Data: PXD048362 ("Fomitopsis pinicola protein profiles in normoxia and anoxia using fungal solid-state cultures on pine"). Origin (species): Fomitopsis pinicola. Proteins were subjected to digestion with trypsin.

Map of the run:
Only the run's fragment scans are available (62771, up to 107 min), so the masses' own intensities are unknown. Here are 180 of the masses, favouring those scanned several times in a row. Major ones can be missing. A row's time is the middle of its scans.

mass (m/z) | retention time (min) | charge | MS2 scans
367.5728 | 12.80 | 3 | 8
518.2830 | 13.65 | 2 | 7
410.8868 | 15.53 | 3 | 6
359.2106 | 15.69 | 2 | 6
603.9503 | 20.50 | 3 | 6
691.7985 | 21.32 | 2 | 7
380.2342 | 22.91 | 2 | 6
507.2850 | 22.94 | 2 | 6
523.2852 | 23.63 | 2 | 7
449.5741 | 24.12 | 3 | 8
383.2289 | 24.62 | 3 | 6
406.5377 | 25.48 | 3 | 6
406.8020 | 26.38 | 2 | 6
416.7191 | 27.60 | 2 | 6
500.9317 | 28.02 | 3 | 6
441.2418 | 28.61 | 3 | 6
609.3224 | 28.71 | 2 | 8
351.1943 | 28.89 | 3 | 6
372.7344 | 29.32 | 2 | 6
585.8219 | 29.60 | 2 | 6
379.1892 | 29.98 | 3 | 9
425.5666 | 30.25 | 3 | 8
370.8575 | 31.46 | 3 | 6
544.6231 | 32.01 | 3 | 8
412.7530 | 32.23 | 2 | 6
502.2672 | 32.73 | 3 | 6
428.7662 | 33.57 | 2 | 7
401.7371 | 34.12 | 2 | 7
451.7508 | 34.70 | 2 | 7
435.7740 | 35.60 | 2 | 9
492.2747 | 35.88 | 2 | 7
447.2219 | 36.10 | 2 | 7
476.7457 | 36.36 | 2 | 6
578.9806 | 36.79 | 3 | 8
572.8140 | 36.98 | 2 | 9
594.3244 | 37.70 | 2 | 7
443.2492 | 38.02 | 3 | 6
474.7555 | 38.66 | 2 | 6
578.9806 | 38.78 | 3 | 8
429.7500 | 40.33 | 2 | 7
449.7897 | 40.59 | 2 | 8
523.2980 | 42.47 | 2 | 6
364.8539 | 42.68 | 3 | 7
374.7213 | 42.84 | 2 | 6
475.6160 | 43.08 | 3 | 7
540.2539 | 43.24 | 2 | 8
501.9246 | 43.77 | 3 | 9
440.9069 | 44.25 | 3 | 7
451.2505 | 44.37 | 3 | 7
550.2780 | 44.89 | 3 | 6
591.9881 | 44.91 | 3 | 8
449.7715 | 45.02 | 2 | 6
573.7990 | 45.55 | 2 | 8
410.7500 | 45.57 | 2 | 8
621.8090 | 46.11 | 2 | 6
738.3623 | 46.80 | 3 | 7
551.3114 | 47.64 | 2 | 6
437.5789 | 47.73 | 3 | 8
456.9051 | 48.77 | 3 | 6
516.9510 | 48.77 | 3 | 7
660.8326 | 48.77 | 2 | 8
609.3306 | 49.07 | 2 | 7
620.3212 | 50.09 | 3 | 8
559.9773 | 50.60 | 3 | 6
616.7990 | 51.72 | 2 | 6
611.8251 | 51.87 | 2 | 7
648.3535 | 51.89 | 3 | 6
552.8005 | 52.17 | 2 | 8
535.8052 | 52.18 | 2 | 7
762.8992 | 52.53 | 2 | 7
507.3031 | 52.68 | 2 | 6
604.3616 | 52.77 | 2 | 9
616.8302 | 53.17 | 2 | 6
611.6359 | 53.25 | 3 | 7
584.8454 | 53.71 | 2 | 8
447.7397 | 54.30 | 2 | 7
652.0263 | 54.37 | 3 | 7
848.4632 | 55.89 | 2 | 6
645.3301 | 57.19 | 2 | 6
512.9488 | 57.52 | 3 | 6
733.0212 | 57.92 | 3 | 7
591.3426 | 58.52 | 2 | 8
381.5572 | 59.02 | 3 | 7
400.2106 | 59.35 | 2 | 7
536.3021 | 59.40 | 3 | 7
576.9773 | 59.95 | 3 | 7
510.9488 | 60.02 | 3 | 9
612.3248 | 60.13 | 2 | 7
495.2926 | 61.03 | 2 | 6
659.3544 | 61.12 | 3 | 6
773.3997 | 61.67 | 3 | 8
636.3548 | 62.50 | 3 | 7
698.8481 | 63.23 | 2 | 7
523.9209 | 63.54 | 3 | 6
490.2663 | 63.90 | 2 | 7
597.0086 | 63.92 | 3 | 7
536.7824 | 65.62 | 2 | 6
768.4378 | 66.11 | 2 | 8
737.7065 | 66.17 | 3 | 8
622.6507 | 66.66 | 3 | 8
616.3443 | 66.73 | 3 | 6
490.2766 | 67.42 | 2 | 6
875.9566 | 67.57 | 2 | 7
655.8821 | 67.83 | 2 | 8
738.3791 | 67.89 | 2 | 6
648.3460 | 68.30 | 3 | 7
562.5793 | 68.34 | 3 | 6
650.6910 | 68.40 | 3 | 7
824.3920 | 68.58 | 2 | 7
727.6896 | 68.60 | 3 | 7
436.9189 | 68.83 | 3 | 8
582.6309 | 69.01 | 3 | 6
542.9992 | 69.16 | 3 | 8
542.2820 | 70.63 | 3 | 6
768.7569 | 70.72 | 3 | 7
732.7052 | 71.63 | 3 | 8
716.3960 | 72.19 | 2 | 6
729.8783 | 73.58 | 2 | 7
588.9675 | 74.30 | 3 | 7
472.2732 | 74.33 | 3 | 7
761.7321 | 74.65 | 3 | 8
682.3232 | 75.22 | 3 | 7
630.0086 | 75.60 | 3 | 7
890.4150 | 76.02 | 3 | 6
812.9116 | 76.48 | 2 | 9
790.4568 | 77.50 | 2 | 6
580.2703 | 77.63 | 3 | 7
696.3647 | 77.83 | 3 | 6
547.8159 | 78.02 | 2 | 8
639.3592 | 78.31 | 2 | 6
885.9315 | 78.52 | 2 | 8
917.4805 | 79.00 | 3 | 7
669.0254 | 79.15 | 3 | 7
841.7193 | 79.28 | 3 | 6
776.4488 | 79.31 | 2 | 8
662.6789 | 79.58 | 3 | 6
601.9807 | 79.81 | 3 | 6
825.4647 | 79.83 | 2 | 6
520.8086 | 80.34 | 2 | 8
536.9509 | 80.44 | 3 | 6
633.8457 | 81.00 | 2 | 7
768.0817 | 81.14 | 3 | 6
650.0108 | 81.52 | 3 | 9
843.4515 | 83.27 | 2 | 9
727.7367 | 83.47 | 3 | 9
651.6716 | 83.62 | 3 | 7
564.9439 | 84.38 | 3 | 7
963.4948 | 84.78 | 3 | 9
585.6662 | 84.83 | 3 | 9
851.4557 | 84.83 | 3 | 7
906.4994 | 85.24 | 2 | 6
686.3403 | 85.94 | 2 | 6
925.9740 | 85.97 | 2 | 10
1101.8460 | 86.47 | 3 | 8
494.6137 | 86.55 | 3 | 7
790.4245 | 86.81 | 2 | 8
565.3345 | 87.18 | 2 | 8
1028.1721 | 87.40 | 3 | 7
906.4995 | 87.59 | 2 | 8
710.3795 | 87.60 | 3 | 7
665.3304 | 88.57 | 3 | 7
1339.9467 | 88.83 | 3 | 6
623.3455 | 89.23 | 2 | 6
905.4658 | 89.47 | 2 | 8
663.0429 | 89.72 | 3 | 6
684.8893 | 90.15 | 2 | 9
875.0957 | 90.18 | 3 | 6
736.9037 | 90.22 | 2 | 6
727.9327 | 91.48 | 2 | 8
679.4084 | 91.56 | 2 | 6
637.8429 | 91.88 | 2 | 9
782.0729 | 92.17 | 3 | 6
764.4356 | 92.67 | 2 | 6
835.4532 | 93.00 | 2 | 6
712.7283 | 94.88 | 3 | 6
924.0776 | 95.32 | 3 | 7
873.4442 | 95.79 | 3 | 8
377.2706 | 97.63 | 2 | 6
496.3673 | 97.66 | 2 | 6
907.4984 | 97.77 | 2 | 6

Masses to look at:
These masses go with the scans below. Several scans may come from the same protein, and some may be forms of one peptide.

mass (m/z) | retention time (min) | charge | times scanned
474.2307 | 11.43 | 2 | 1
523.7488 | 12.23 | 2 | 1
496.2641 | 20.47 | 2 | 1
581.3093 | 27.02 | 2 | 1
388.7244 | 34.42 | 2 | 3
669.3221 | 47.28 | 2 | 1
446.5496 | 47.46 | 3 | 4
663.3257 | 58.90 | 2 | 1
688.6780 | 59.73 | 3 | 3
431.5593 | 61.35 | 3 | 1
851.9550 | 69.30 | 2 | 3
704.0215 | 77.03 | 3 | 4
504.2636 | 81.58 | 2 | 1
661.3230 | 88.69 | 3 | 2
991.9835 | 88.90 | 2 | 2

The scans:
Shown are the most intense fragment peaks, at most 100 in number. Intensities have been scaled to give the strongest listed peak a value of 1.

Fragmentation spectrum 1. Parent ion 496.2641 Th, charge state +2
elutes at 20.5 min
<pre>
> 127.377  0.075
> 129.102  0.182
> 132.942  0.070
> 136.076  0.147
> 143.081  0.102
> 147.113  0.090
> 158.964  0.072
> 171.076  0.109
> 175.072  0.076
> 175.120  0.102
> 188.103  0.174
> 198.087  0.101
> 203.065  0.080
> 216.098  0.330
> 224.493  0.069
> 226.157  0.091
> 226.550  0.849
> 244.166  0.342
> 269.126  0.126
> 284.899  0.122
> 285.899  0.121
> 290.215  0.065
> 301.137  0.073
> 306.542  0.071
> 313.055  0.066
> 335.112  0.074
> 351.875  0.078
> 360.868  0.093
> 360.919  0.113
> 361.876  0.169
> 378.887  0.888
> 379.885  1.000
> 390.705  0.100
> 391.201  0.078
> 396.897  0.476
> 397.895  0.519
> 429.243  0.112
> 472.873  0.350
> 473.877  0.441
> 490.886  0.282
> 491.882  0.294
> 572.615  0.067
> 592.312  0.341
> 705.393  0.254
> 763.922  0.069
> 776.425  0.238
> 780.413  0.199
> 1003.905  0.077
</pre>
Peak identities: 147.113 [y1], 244.166 [y2], 429.243 [y5], 592.312 [y6], 705.393 [y7], 776.425 [y8], 216.098 [b2], 129.102 [y1-H2O], 226.157 [y2-H2O], 198.087 [b2-H2O], 269.126 [b3-H2O], 188.103 [a2], 136.076 [immonium Y]
Rank 1: NTAIYGGAPK, probability 99%

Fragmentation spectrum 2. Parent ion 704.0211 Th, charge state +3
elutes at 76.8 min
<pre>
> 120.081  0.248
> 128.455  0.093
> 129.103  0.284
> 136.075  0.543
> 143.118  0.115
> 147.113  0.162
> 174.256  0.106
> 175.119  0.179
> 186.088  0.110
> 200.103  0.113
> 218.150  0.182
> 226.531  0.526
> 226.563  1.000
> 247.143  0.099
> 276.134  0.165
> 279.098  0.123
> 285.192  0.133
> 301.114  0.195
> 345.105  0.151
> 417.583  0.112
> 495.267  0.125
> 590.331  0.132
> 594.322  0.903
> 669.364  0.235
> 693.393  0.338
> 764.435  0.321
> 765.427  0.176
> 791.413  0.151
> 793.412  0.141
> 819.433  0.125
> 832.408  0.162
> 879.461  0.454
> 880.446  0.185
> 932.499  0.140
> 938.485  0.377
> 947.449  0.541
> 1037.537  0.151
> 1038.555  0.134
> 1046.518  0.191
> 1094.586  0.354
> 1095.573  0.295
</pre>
Peak identities: 147.113 [y1], 218.150 [y2], 594.322 [y6], 693.393 [y7], 764.435 [y8], 879.461 [y9], 669.364 [b5], 947.449 [b7], 1046.518 [b8], 129.103 [y1-H2O], 186.088 [int GQ], 276.134 [int GFA], 279.098 [int YD], 301.114 [int GQD], 120.081 [immonium F], 136.075 [immonium Y]
Rank 1: KYYTIYDVGQDAVGFATAK, probability 99%

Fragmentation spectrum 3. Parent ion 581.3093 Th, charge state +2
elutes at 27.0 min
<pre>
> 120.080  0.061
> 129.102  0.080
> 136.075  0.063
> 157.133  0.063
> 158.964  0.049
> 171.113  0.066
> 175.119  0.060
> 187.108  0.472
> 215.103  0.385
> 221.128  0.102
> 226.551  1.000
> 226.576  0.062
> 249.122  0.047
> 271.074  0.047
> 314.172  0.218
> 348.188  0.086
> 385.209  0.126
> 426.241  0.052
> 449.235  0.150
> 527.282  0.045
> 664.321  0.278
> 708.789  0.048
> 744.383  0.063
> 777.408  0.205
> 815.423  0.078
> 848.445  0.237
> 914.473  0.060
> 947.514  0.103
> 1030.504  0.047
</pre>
Peak identities: 348.188 [y4], 449.235 [y5], 664.321 [y7], 777.408 [y8], 848.445 [y9], 947.514 [y10], 215.103 [b2], 314.172 [b3], 385.209 [b4], 129.102 [y1-H2O], 187.108 [a2], 171.113 [int VA]
Rank 1: DVVAISQTGSGK, probability 99%

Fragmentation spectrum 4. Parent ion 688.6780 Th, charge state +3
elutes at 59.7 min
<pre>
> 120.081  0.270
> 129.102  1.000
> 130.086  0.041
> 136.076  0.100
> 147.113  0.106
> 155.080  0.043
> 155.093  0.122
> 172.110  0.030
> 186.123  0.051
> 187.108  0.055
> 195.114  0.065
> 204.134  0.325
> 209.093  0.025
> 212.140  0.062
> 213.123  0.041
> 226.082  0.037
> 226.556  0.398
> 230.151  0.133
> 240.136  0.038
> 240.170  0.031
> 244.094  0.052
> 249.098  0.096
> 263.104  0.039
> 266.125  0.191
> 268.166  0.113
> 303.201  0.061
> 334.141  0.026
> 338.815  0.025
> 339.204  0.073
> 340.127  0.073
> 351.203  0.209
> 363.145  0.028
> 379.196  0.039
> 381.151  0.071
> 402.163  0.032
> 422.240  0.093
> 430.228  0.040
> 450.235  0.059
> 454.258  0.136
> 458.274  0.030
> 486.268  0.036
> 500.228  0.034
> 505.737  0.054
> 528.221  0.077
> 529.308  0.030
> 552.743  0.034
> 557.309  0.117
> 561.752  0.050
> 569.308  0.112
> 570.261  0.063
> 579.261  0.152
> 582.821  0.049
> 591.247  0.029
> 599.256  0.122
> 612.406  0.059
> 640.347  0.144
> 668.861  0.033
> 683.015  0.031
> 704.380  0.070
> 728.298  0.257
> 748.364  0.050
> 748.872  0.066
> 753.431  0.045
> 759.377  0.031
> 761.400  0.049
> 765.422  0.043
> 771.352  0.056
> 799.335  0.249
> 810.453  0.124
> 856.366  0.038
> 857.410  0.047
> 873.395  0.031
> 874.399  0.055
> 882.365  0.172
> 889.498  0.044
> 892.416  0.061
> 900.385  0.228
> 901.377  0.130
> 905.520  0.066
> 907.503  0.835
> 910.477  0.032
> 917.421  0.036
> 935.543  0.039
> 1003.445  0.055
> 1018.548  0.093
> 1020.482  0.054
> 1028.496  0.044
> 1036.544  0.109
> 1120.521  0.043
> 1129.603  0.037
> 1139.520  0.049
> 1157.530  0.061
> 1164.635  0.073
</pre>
Peak identities: 147.113 [y1], 204.134 [y2], 351.203 [y3], 422.240 [y4], 569.308 [y5], 640.347 [y6], 753.431 [y7], 810.453 [y8], 907.503 [y9], 454.258 [y9 2+], 1036.544 [y10], 1164.635 [y11], 582.821 [y11 2+], 668.861 [y13 2+], 266.125 [b2], 381.151 [b3], 528.221 [b4], 599.256 [b5], 728.298 [b6], 799.335 [b7], 900.385 [b8], 1157.530 [b10], 579.261 [b10 2+], 748.364 [b14 2+], 857.410 [b16 2+], 129.102 [y1-H2O], 130.086 [y1-NH3], 186.123 [y2-H2O], 187.108 [y2-NH3], 1018.548 [y10-H2O], 249.098 [b2-NH3], 363.145 [b3-H2O], 882.365 [b8-H2O], 505.737 [b9-H2O 2+], 1139.520 [b10-H2O], 570.261 [b10-H2O 2+], 500.228 [a4], 155.080 [int PG], 212.140 [int TK-H2O], 230.151 [int TK], 244.094 [int QD], 263.104 [int DF], 268.166 [int PGL], 334.141 [int DFA], 339.204 [int PGLA], 430.228 [int EATK], 486.268 [int PGLAF], 557.309 [int PGLAFA], 120.081 [immonium F]
Rank 1: HQDFAEATKEPGLAFAFGK, probability 99%

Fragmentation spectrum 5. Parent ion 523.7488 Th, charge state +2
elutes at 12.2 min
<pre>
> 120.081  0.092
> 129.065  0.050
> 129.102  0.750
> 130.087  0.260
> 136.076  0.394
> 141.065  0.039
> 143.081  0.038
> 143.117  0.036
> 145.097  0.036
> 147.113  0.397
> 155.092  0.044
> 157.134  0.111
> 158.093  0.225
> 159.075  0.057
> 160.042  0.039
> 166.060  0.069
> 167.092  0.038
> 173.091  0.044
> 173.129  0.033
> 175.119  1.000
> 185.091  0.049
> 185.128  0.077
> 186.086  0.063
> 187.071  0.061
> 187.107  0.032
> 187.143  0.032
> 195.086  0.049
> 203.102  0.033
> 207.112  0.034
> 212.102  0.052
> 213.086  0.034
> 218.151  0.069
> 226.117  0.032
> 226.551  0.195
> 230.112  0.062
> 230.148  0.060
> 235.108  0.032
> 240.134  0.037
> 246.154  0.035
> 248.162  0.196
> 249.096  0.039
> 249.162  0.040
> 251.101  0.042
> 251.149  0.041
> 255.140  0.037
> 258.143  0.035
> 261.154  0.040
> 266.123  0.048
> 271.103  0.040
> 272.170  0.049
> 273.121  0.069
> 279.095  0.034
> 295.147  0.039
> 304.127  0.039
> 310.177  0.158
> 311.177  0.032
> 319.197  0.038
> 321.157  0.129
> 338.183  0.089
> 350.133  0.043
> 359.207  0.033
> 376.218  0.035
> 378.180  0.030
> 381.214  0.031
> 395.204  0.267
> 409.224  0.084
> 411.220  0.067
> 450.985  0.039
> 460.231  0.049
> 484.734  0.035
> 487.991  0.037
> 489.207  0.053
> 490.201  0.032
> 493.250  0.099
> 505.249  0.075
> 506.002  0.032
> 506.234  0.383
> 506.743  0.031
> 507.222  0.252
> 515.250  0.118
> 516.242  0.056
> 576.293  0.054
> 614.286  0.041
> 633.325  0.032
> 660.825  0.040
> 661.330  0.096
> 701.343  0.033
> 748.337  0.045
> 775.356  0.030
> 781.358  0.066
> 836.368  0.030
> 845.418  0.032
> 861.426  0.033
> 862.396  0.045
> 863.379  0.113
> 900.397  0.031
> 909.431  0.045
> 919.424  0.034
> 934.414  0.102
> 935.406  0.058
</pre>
Compared with scan 4, the neutral mass is about 1017.53 Da lighter. The peaks in common include that scan's b2, b8 and y1.
Peak identities: 147.113 [y1], 248.162 [y2], 319.197 [y3], 781.358 [y7], 909.431 [y8], 266.123 [b2], 900.397 [b8], 129.102 [y1-H2O], 130.087 [y1-NH3], 230.148 [y2-H2O], 249.096 [b2-NH3], 120.081 [immonium F]
Rank 1: HQDFAEATK, probability 90%

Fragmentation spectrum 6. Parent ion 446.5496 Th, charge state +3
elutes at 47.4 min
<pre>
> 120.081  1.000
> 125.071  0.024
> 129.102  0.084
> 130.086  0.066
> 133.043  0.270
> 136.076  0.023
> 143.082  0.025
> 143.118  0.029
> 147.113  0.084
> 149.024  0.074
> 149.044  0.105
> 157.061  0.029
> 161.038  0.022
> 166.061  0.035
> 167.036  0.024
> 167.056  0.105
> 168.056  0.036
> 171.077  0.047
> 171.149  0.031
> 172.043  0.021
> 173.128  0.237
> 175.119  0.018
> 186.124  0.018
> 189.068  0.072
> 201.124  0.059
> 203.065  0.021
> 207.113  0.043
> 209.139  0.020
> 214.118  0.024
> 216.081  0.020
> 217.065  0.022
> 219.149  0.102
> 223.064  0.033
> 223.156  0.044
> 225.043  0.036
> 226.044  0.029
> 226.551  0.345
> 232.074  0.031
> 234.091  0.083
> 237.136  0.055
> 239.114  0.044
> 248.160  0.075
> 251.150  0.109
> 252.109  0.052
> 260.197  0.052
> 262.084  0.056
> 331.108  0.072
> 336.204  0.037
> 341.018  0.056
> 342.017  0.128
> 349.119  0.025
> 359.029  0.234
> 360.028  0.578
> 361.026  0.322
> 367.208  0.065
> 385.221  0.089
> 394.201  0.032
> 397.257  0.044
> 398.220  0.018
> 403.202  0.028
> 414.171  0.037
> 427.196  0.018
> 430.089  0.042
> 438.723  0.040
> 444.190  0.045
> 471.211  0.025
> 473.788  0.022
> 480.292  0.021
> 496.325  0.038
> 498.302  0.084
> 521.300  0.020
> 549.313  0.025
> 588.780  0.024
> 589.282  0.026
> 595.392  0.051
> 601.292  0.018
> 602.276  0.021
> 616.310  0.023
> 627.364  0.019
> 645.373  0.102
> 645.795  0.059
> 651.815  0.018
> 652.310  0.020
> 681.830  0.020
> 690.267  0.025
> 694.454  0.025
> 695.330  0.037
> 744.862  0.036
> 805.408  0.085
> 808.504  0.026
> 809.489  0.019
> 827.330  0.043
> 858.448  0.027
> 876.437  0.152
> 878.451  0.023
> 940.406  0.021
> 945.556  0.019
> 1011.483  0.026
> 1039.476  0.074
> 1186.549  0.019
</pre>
Peak identities: 147.113 [y1], 248.160 [y2], 385.221 [y3], 498.302 [y4], 645.373 [y5], 805.408 [y6], 403.202 [y6 2+], 876.437 [y7], 438.723 [y7 2+], 262.084 [b2], 349.119 [b3], 129.102 [y1-H2O], 130.086 [y1-NH3], 367.208 [y3-H2O], 480.292 [y4-H2O], 627.364 [y5-H2O], 394.201 [y6-H2O 2+], 331.108 [b3-H2O], 444.190 [b4-H2O], 133.043 [a1], 234.091 [a2], 398.220 [int FLH], 120.081 [immonium F]
Rank 1: C[+57.0215]TSIAC[+57.0215]FLHTK, probability 99%

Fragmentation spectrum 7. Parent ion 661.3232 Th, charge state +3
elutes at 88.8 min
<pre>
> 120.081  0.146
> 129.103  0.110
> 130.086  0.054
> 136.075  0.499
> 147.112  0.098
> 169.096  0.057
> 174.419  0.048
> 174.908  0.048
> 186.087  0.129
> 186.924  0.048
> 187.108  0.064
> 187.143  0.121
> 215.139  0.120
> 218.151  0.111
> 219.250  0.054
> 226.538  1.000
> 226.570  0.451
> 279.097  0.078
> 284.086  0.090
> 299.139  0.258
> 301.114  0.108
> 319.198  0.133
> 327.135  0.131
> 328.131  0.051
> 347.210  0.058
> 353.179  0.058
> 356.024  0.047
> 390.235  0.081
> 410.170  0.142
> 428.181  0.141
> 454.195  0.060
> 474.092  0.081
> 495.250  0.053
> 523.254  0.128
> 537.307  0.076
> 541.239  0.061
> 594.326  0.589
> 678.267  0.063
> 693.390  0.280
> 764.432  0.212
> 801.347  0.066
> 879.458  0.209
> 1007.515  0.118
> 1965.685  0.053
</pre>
Relative to scan 2, this peptide measures about 128.09 Da lighter. Shared peaks include scan 2's y1, y2, y6, y7, y8 and y9.
Peak identities: 147.112 [y1], 218.151 [y2], 319.198 [y3], 390.235 [y4], 537.307 [y5], 594.326 [y6], 693.390 [y7], 764.432 [y8], 879.458 [y9], 1007.515 [y10], 327.135 [b2], 428.181 [b3], 129.103 [y1-H2O], 130.086 [y1-NH3], 187.108 [y4-NH3 2+], 410.170 [b3-H2O], 523.254 [b4-H2O], 801.347 [b6-H2O], 299.139 [a2], 186.087 [int GQ], 187.143 [int TI-CO], 215.139 [int TI], 279.097 [int YD], 301.114 [int GQD], 120.081 [immonium F], 136.075 [immonium Y]
Rank 1: YYTIYDVGQDAVGFATAK, probability 99%

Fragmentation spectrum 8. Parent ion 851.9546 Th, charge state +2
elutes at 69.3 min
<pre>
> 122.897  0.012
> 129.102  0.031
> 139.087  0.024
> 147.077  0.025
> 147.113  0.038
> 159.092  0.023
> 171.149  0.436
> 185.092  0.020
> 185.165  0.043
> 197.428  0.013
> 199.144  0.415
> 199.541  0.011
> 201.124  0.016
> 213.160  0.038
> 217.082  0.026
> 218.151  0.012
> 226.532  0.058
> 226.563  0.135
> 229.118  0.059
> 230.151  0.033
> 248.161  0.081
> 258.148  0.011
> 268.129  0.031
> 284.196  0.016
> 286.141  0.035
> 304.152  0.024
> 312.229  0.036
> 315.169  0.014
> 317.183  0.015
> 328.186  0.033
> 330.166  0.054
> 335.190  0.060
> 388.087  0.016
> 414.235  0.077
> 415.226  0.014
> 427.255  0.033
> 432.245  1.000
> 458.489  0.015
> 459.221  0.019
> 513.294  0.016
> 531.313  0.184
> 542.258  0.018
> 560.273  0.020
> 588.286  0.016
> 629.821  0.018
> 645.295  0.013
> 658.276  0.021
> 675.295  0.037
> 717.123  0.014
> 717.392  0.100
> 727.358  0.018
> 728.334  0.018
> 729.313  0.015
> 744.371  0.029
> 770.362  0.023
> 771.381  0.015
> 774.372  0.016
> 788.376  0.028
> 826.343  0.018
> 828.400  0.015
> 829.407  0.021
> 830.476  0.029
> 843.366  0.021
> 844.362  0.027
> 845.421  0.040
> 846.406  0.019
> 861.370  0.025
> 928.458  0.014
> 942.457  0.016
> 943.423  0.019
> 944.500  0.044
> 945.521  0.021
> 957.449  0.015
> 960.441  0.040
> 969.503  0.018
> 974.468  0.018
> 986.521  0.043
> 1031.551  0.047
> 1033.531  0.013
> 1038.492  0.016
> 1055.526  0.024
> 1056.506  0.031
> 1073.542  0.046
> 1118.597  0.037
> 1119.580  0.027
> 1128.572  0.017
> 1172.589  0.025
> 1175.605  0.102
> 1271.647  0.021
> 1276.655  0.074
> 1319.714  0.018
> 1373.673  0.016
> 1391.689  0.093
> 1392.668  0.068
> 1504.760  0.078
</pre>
Peak identities: 147.113 [y1], 248.161 [y2], 335.190 [y3], 432.245 [y4], 531.313 [y5], 717.392 [y6], 830.476 [y7], 1031.551 [y9], 1175.605 [y11], 1276.655 [y12], 1391.689 [y13], 1504.760 [y14], 199.144 [b2], 312.229 [b3], 427.255 [b4], 986.521 [b10], 1172.589 [b11], 129.102 [y1-H2O], 230.151 [y2-H2O], 317.183 [y3-H2O], 414.235 [y4-H2O], 629.821 [y12-H2O 2+], 1373.673 [y13-H2O], 744.371 [y14-NH3 2+], 171.149 [a2], 185.092 [int PS], 185.165 [int VL-CO], 201.124 [int LD-CO], 213.160 [int VL], 217.082 [int DT], 229.118 [int LD], 268.129 [int PST-H2O], 286.141 [int PST], 315.169 [int SNL], 328.186 [int VLD], 330.166 [int LDT], 159.092 [immonium W]
Rank 1: VVLDTGSSNLWVPSTK, probability 99%

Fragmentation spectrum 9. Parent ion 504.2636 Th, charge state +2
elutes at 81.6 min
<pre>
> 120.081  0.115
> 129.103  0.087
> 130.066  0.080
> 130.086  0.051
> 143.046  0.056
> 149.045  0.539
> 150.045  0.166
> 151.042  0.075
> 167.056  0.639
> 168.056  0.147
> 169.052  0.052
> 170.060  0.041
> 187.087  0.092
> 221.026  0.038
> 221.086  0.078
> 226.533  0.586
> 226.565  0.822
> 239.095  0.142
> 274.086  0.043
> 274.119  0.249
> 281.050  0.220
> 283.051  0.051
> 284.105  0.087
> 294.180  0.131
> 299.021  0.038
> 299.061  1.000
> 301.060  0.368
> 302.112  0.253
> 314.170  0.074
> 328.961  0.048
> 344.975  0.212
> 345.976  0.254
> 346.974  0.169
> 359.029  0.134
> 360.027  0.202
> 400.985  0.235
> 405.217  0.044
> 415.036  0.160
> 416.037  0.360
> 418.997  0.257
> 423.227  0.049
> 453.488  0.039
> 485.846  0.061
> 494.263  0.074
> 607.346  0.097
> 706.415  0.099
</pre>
Peak identities: 294.180 [y2], 423.227 [y3], 494.263 [y4], 607.346 [y5], 706.415 [y6], 302.112 [b2], 129.103 [y1-H2O], 130.086 [y1-NH3], 405.217 [y3-H2O], 284.105 [b2-H2O], 274.119 [a2], 120.081 [immonium F]
Rank 1: DWVLAEFK, probability 90%

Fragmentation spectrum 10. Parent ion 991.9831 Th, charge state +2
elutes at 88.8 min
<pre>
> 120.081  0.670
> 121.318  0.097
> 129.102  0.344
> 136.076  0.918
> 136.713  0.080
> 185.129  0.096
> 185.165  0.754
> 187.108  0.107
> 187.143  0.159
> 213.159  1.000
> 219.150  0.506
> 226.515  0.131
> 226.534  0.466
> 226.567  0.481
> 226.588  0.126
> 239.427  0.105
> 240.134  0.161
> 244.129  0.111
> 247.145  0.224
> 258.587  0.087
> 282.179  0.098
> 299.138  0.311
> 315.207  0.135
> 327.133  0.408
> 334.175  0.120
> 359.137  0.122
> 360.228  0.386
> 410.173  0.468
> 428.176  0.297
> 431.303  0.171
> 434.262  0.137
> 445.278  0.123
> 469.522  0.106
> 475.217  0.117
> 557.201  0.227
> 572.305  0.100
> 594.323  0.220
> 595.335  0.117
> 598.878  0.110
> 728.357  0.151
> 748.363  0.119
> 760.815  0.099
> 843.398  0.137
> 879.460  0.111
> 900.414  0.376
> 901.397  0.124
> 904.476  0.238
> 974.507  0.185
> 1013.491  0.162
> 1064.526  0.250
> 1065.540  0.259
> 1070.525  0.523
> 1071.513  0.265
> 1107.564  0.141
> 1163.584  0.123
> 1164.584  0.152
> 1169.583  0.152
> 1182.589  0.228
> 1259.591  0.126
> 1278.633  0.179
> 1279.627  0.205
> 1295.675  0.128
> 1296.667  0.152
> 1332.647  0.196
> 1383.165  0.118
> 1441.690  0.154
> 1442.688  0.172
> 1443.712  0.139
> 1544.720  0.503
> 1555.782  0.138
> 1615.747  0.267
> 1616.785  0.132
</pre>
Peak identities: 594.323 [y6], 879.460 [y9], 1064.526 [y11], 1163.584 [y12], 1278.633 [y13], 1441.690 [y14], 327.133 [b2], 428.176 [b3], 129.102 [y1-H2O], 410.173 [b3-H2O], 900.414 [b7-H2O], 299.138 [a2], 244.129 [int ATA], 120.081 [immonium F], 136.076 [immonium Y], 1164.584 [y12 isotope], 1279.627 [y13 isotope], 1442.688 [y14 isotope]
Rank 1: YYTIYDVGQDAVGFATAK picked at isotope +1, probability 90%

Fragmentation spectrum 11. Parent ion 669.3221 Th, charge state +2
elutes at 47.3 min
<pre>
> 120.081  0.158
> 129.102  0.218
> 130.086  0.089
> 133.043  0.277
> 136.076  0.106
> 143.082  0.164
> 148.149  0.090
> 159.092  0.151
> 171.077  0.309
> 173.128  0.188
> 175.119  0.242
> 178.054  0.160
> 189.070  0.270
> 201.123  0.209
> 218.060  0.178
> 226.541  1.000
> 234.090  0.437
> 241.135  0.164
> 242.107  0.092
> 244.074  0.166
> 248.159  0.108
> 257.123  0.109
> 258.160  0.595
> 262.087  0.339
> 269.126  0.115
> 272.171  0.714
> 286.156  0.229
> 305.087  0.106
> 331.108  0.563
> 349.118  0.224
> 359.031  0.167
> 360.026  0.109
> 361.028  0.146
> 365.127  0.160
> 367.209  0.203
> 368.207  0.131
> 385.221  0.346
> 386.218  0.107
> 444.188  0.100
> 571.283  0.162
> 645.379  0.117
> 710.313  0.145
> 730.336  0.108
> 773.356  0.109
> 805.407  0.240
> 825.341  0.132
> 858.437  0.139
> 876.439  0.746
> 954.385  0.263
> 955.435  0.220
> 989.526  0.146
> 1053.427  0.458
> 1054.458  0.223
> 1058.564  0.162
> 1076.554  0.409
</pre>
Same neutral mass as scan 6, at another charge and at about the same time. Recurring here: that scan's b2, b3, y2, y3, y5, y6 and y7.
Peak identities: 248.159 [y2], 385.221 [y3], 645.379 [y5], 805.407 [y6], 876.439 [y7], 989.526 [y8], 1076.554 [y9], 262.087 [b2], 349.118 [b3], 129.102 [y1-H2O], 130.086 [y1-NH3], 367.209 [y3-H2O], 858.437 [y7-H2O], 1058.564 [y9-H2O], 244.074 [b2-H2O], 331.108 [b3-H2O], 444.188 [b4-H2O], 133.043 [a1], 234.090 [a2], 120.081 [immonium F]
Rank 1: C[+57.0215]TSIAC[+57.0215]FLHTK, probability 99%

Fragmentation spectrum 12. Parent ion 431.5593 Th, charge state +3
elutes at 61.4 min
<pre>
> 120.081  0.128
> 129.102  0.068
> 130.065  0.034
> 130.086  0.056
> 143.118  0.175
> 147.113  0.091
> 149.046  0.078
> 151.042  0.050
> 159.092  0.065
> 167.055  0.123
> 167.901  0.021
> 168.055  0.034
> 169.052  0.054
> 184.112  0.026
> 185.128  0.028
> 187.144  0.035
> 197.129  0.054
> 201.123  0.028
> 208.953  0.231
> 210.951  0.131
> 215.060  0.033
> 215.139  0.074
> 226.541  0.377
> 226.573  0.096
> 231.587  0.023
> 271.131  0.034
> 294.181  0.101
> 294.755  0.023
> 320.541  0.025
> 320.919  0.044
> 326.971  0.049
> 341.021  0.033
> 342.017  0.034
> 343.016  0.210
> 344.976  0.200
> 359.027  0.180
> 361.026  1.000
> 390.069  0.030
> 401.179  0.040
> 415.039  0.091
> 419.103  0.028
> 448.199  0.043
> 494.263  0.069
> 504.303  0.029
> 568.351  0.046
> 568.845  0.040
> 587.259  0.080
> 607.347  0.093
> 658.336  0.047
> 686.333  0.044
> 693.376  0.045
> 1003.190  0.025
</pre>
Against scan 9, the neutral mass is about 285.14 Da heavier. Recurring here: scan 9's y2, y4 and y5. Shifted by that mass: scan 9's b2 to 587.259 (b4 here).
Peak identities: 147.113 [y1], 294.181 [y2], 494.263 [y4], 607.347 [y5], 401.179 [b3], 587.259 [b4], 686.333 [b5], 129.102 [y1-H2O], 130.086 [y1-NH3], 658.336 [a5], 120.081 [immonium F], 159.092 [immonium W]
Rank 1: ERDWVLAEFK, probability 99%

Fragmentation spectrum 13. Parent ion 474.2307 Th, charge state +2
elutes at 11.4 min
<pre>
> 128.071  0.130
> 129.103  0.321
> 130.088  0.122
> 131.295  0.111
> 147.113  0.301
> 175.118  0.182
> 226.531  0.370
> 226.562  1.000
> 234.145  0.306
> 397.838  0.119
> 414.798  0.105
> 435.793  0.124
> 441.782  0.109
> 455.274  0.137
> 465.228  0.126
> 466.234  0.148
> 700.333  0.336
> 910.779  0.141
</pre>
Peak identities: no assignments
Rank 1: none found

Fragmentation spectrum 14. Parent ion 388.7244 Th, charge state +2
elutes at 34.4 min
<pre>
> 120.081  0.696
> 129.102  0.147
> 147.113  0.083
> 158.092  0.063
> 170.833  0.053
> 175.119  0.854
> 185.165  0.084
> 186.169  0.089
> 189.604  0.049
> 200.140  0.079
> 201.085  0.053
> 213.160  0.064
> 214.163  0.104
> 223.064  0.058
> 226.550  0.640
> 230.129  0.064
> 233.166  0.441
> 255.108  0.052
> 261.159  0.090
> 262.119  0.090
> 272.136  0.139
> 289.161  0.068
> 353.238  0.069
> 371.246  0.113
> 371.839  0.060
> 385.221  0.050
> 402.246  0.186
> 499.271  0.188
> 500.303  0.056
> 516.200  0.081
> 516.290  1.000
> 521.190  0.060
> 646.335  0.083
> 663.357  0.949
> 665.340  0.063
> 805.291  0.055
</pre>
Peak identities: no assignments
Rank 1: none found

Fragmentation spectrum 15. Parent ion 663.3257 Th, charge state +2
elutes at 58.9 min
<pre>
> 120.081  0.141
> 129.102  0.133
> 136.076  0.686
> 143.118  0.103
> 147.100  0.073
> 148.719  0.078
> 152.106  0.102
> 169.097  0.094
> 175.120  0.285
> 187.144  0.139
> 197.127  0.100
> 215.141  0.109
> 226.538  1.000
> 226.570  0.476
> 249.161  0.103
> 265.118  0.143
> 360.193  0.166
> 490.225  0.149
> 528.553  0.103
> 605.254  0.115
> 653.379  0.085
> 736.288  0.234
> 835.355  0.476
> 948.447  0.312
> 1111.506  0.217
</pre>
Peak identities: 175.120 [y1], 490.225 [y4], 605.254 [y5], 736.288 [y6], 835.355 [y7], 948.447 [y8], 1111.506 [y9], 215.141 [b2], 197.127 [b2-H2O], 360.193 [b3-H2O], 187.144 [a2], 265.118 [int TY], 136.076 [immonium Y]
Rank 1: ITYLVMDEADR, probability 99%

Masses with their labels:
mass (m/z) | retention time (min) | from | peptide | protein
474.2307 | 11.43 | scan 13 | not assigned | -
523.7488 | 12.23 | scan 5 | HQDFAEATK | Peptidase A1 domain-containing protein (S8EKF6)
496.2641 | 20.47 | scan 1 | NTAIYGGAPK | ATP-dependent RNA helicase DBP2-A (S8DVU6)
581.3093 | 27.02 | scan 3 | DVVAISQTGSGK | ATP-dependent RNA helicase DBP2-A (S8DVU6)
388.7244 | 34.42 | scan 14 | not assigned | -
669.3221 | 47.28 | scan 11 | C[+57.0215]TSIAC[+57.0215]FLHTK | Peptidase A1 domain-containing protein (S8EKF6)
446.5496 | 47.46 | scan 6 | C[+57.0215]TSIAC[+57.0215]FLHTK | Peptidase A1 domain-containing protein (S8EKF6)
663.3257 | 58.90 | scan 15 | ITYLVMDEADR | ATP-dependent RNA helicase DBP2-A (S8DVU6)
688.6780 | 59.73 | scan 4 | HQDFAEATKEPGLAFAFGK | Peptidase A1 domain-containing protein (S8EKF6)
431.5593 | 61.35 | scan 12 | ERDWVLAEFK | ATP-dependent RNA helicase DBP2-A (S8DVU6)
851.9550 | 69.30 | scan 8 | VVLDTGSSNLWVPSTK | Peptidase A1 domain-containing protein (S8EKF6)
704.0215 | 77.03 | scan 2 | KYYTIYDVGQDAVGFATAK | Peptidase A1 domain-containing protein (S8EKF6)
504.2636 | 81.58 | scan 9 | DWVLAEFK | ATP-dependent RNA helicase DBP2-A (S8DVU6)
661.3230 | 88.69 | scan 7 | YYTIYDVGQDAVGFATAK | Peptidase A1 domain-containing protein (S8EKF6)
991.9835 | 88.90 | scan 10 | YYTIYDVGQDAVGFATAK picked at isotope +1 | Peptidase A1 domain-containing protein (S8EKF6)

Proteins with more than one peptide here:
- Scans 1, 3, 9, 12 and 15: 5 peptides of ATP-dependent RNA helicase DBP2-A (FOMPIDRAFT_1025306, S8DVU6, Fomitopsis schrenkii). These scans cover residues 141-152, 206-215, 250-260 and 386-395 of its 539 residues.
- Scans 2, 4, 5, 6, 7, 8, 10 and 11: 6 peptides of Peptidase A1 domain-containing protein (FOMPIDRAFT_1022337, S8EKF6, Fomitopsis schrenkii). These scans cover residues 119-145, 188-206 and 398-416 of its 416 residues.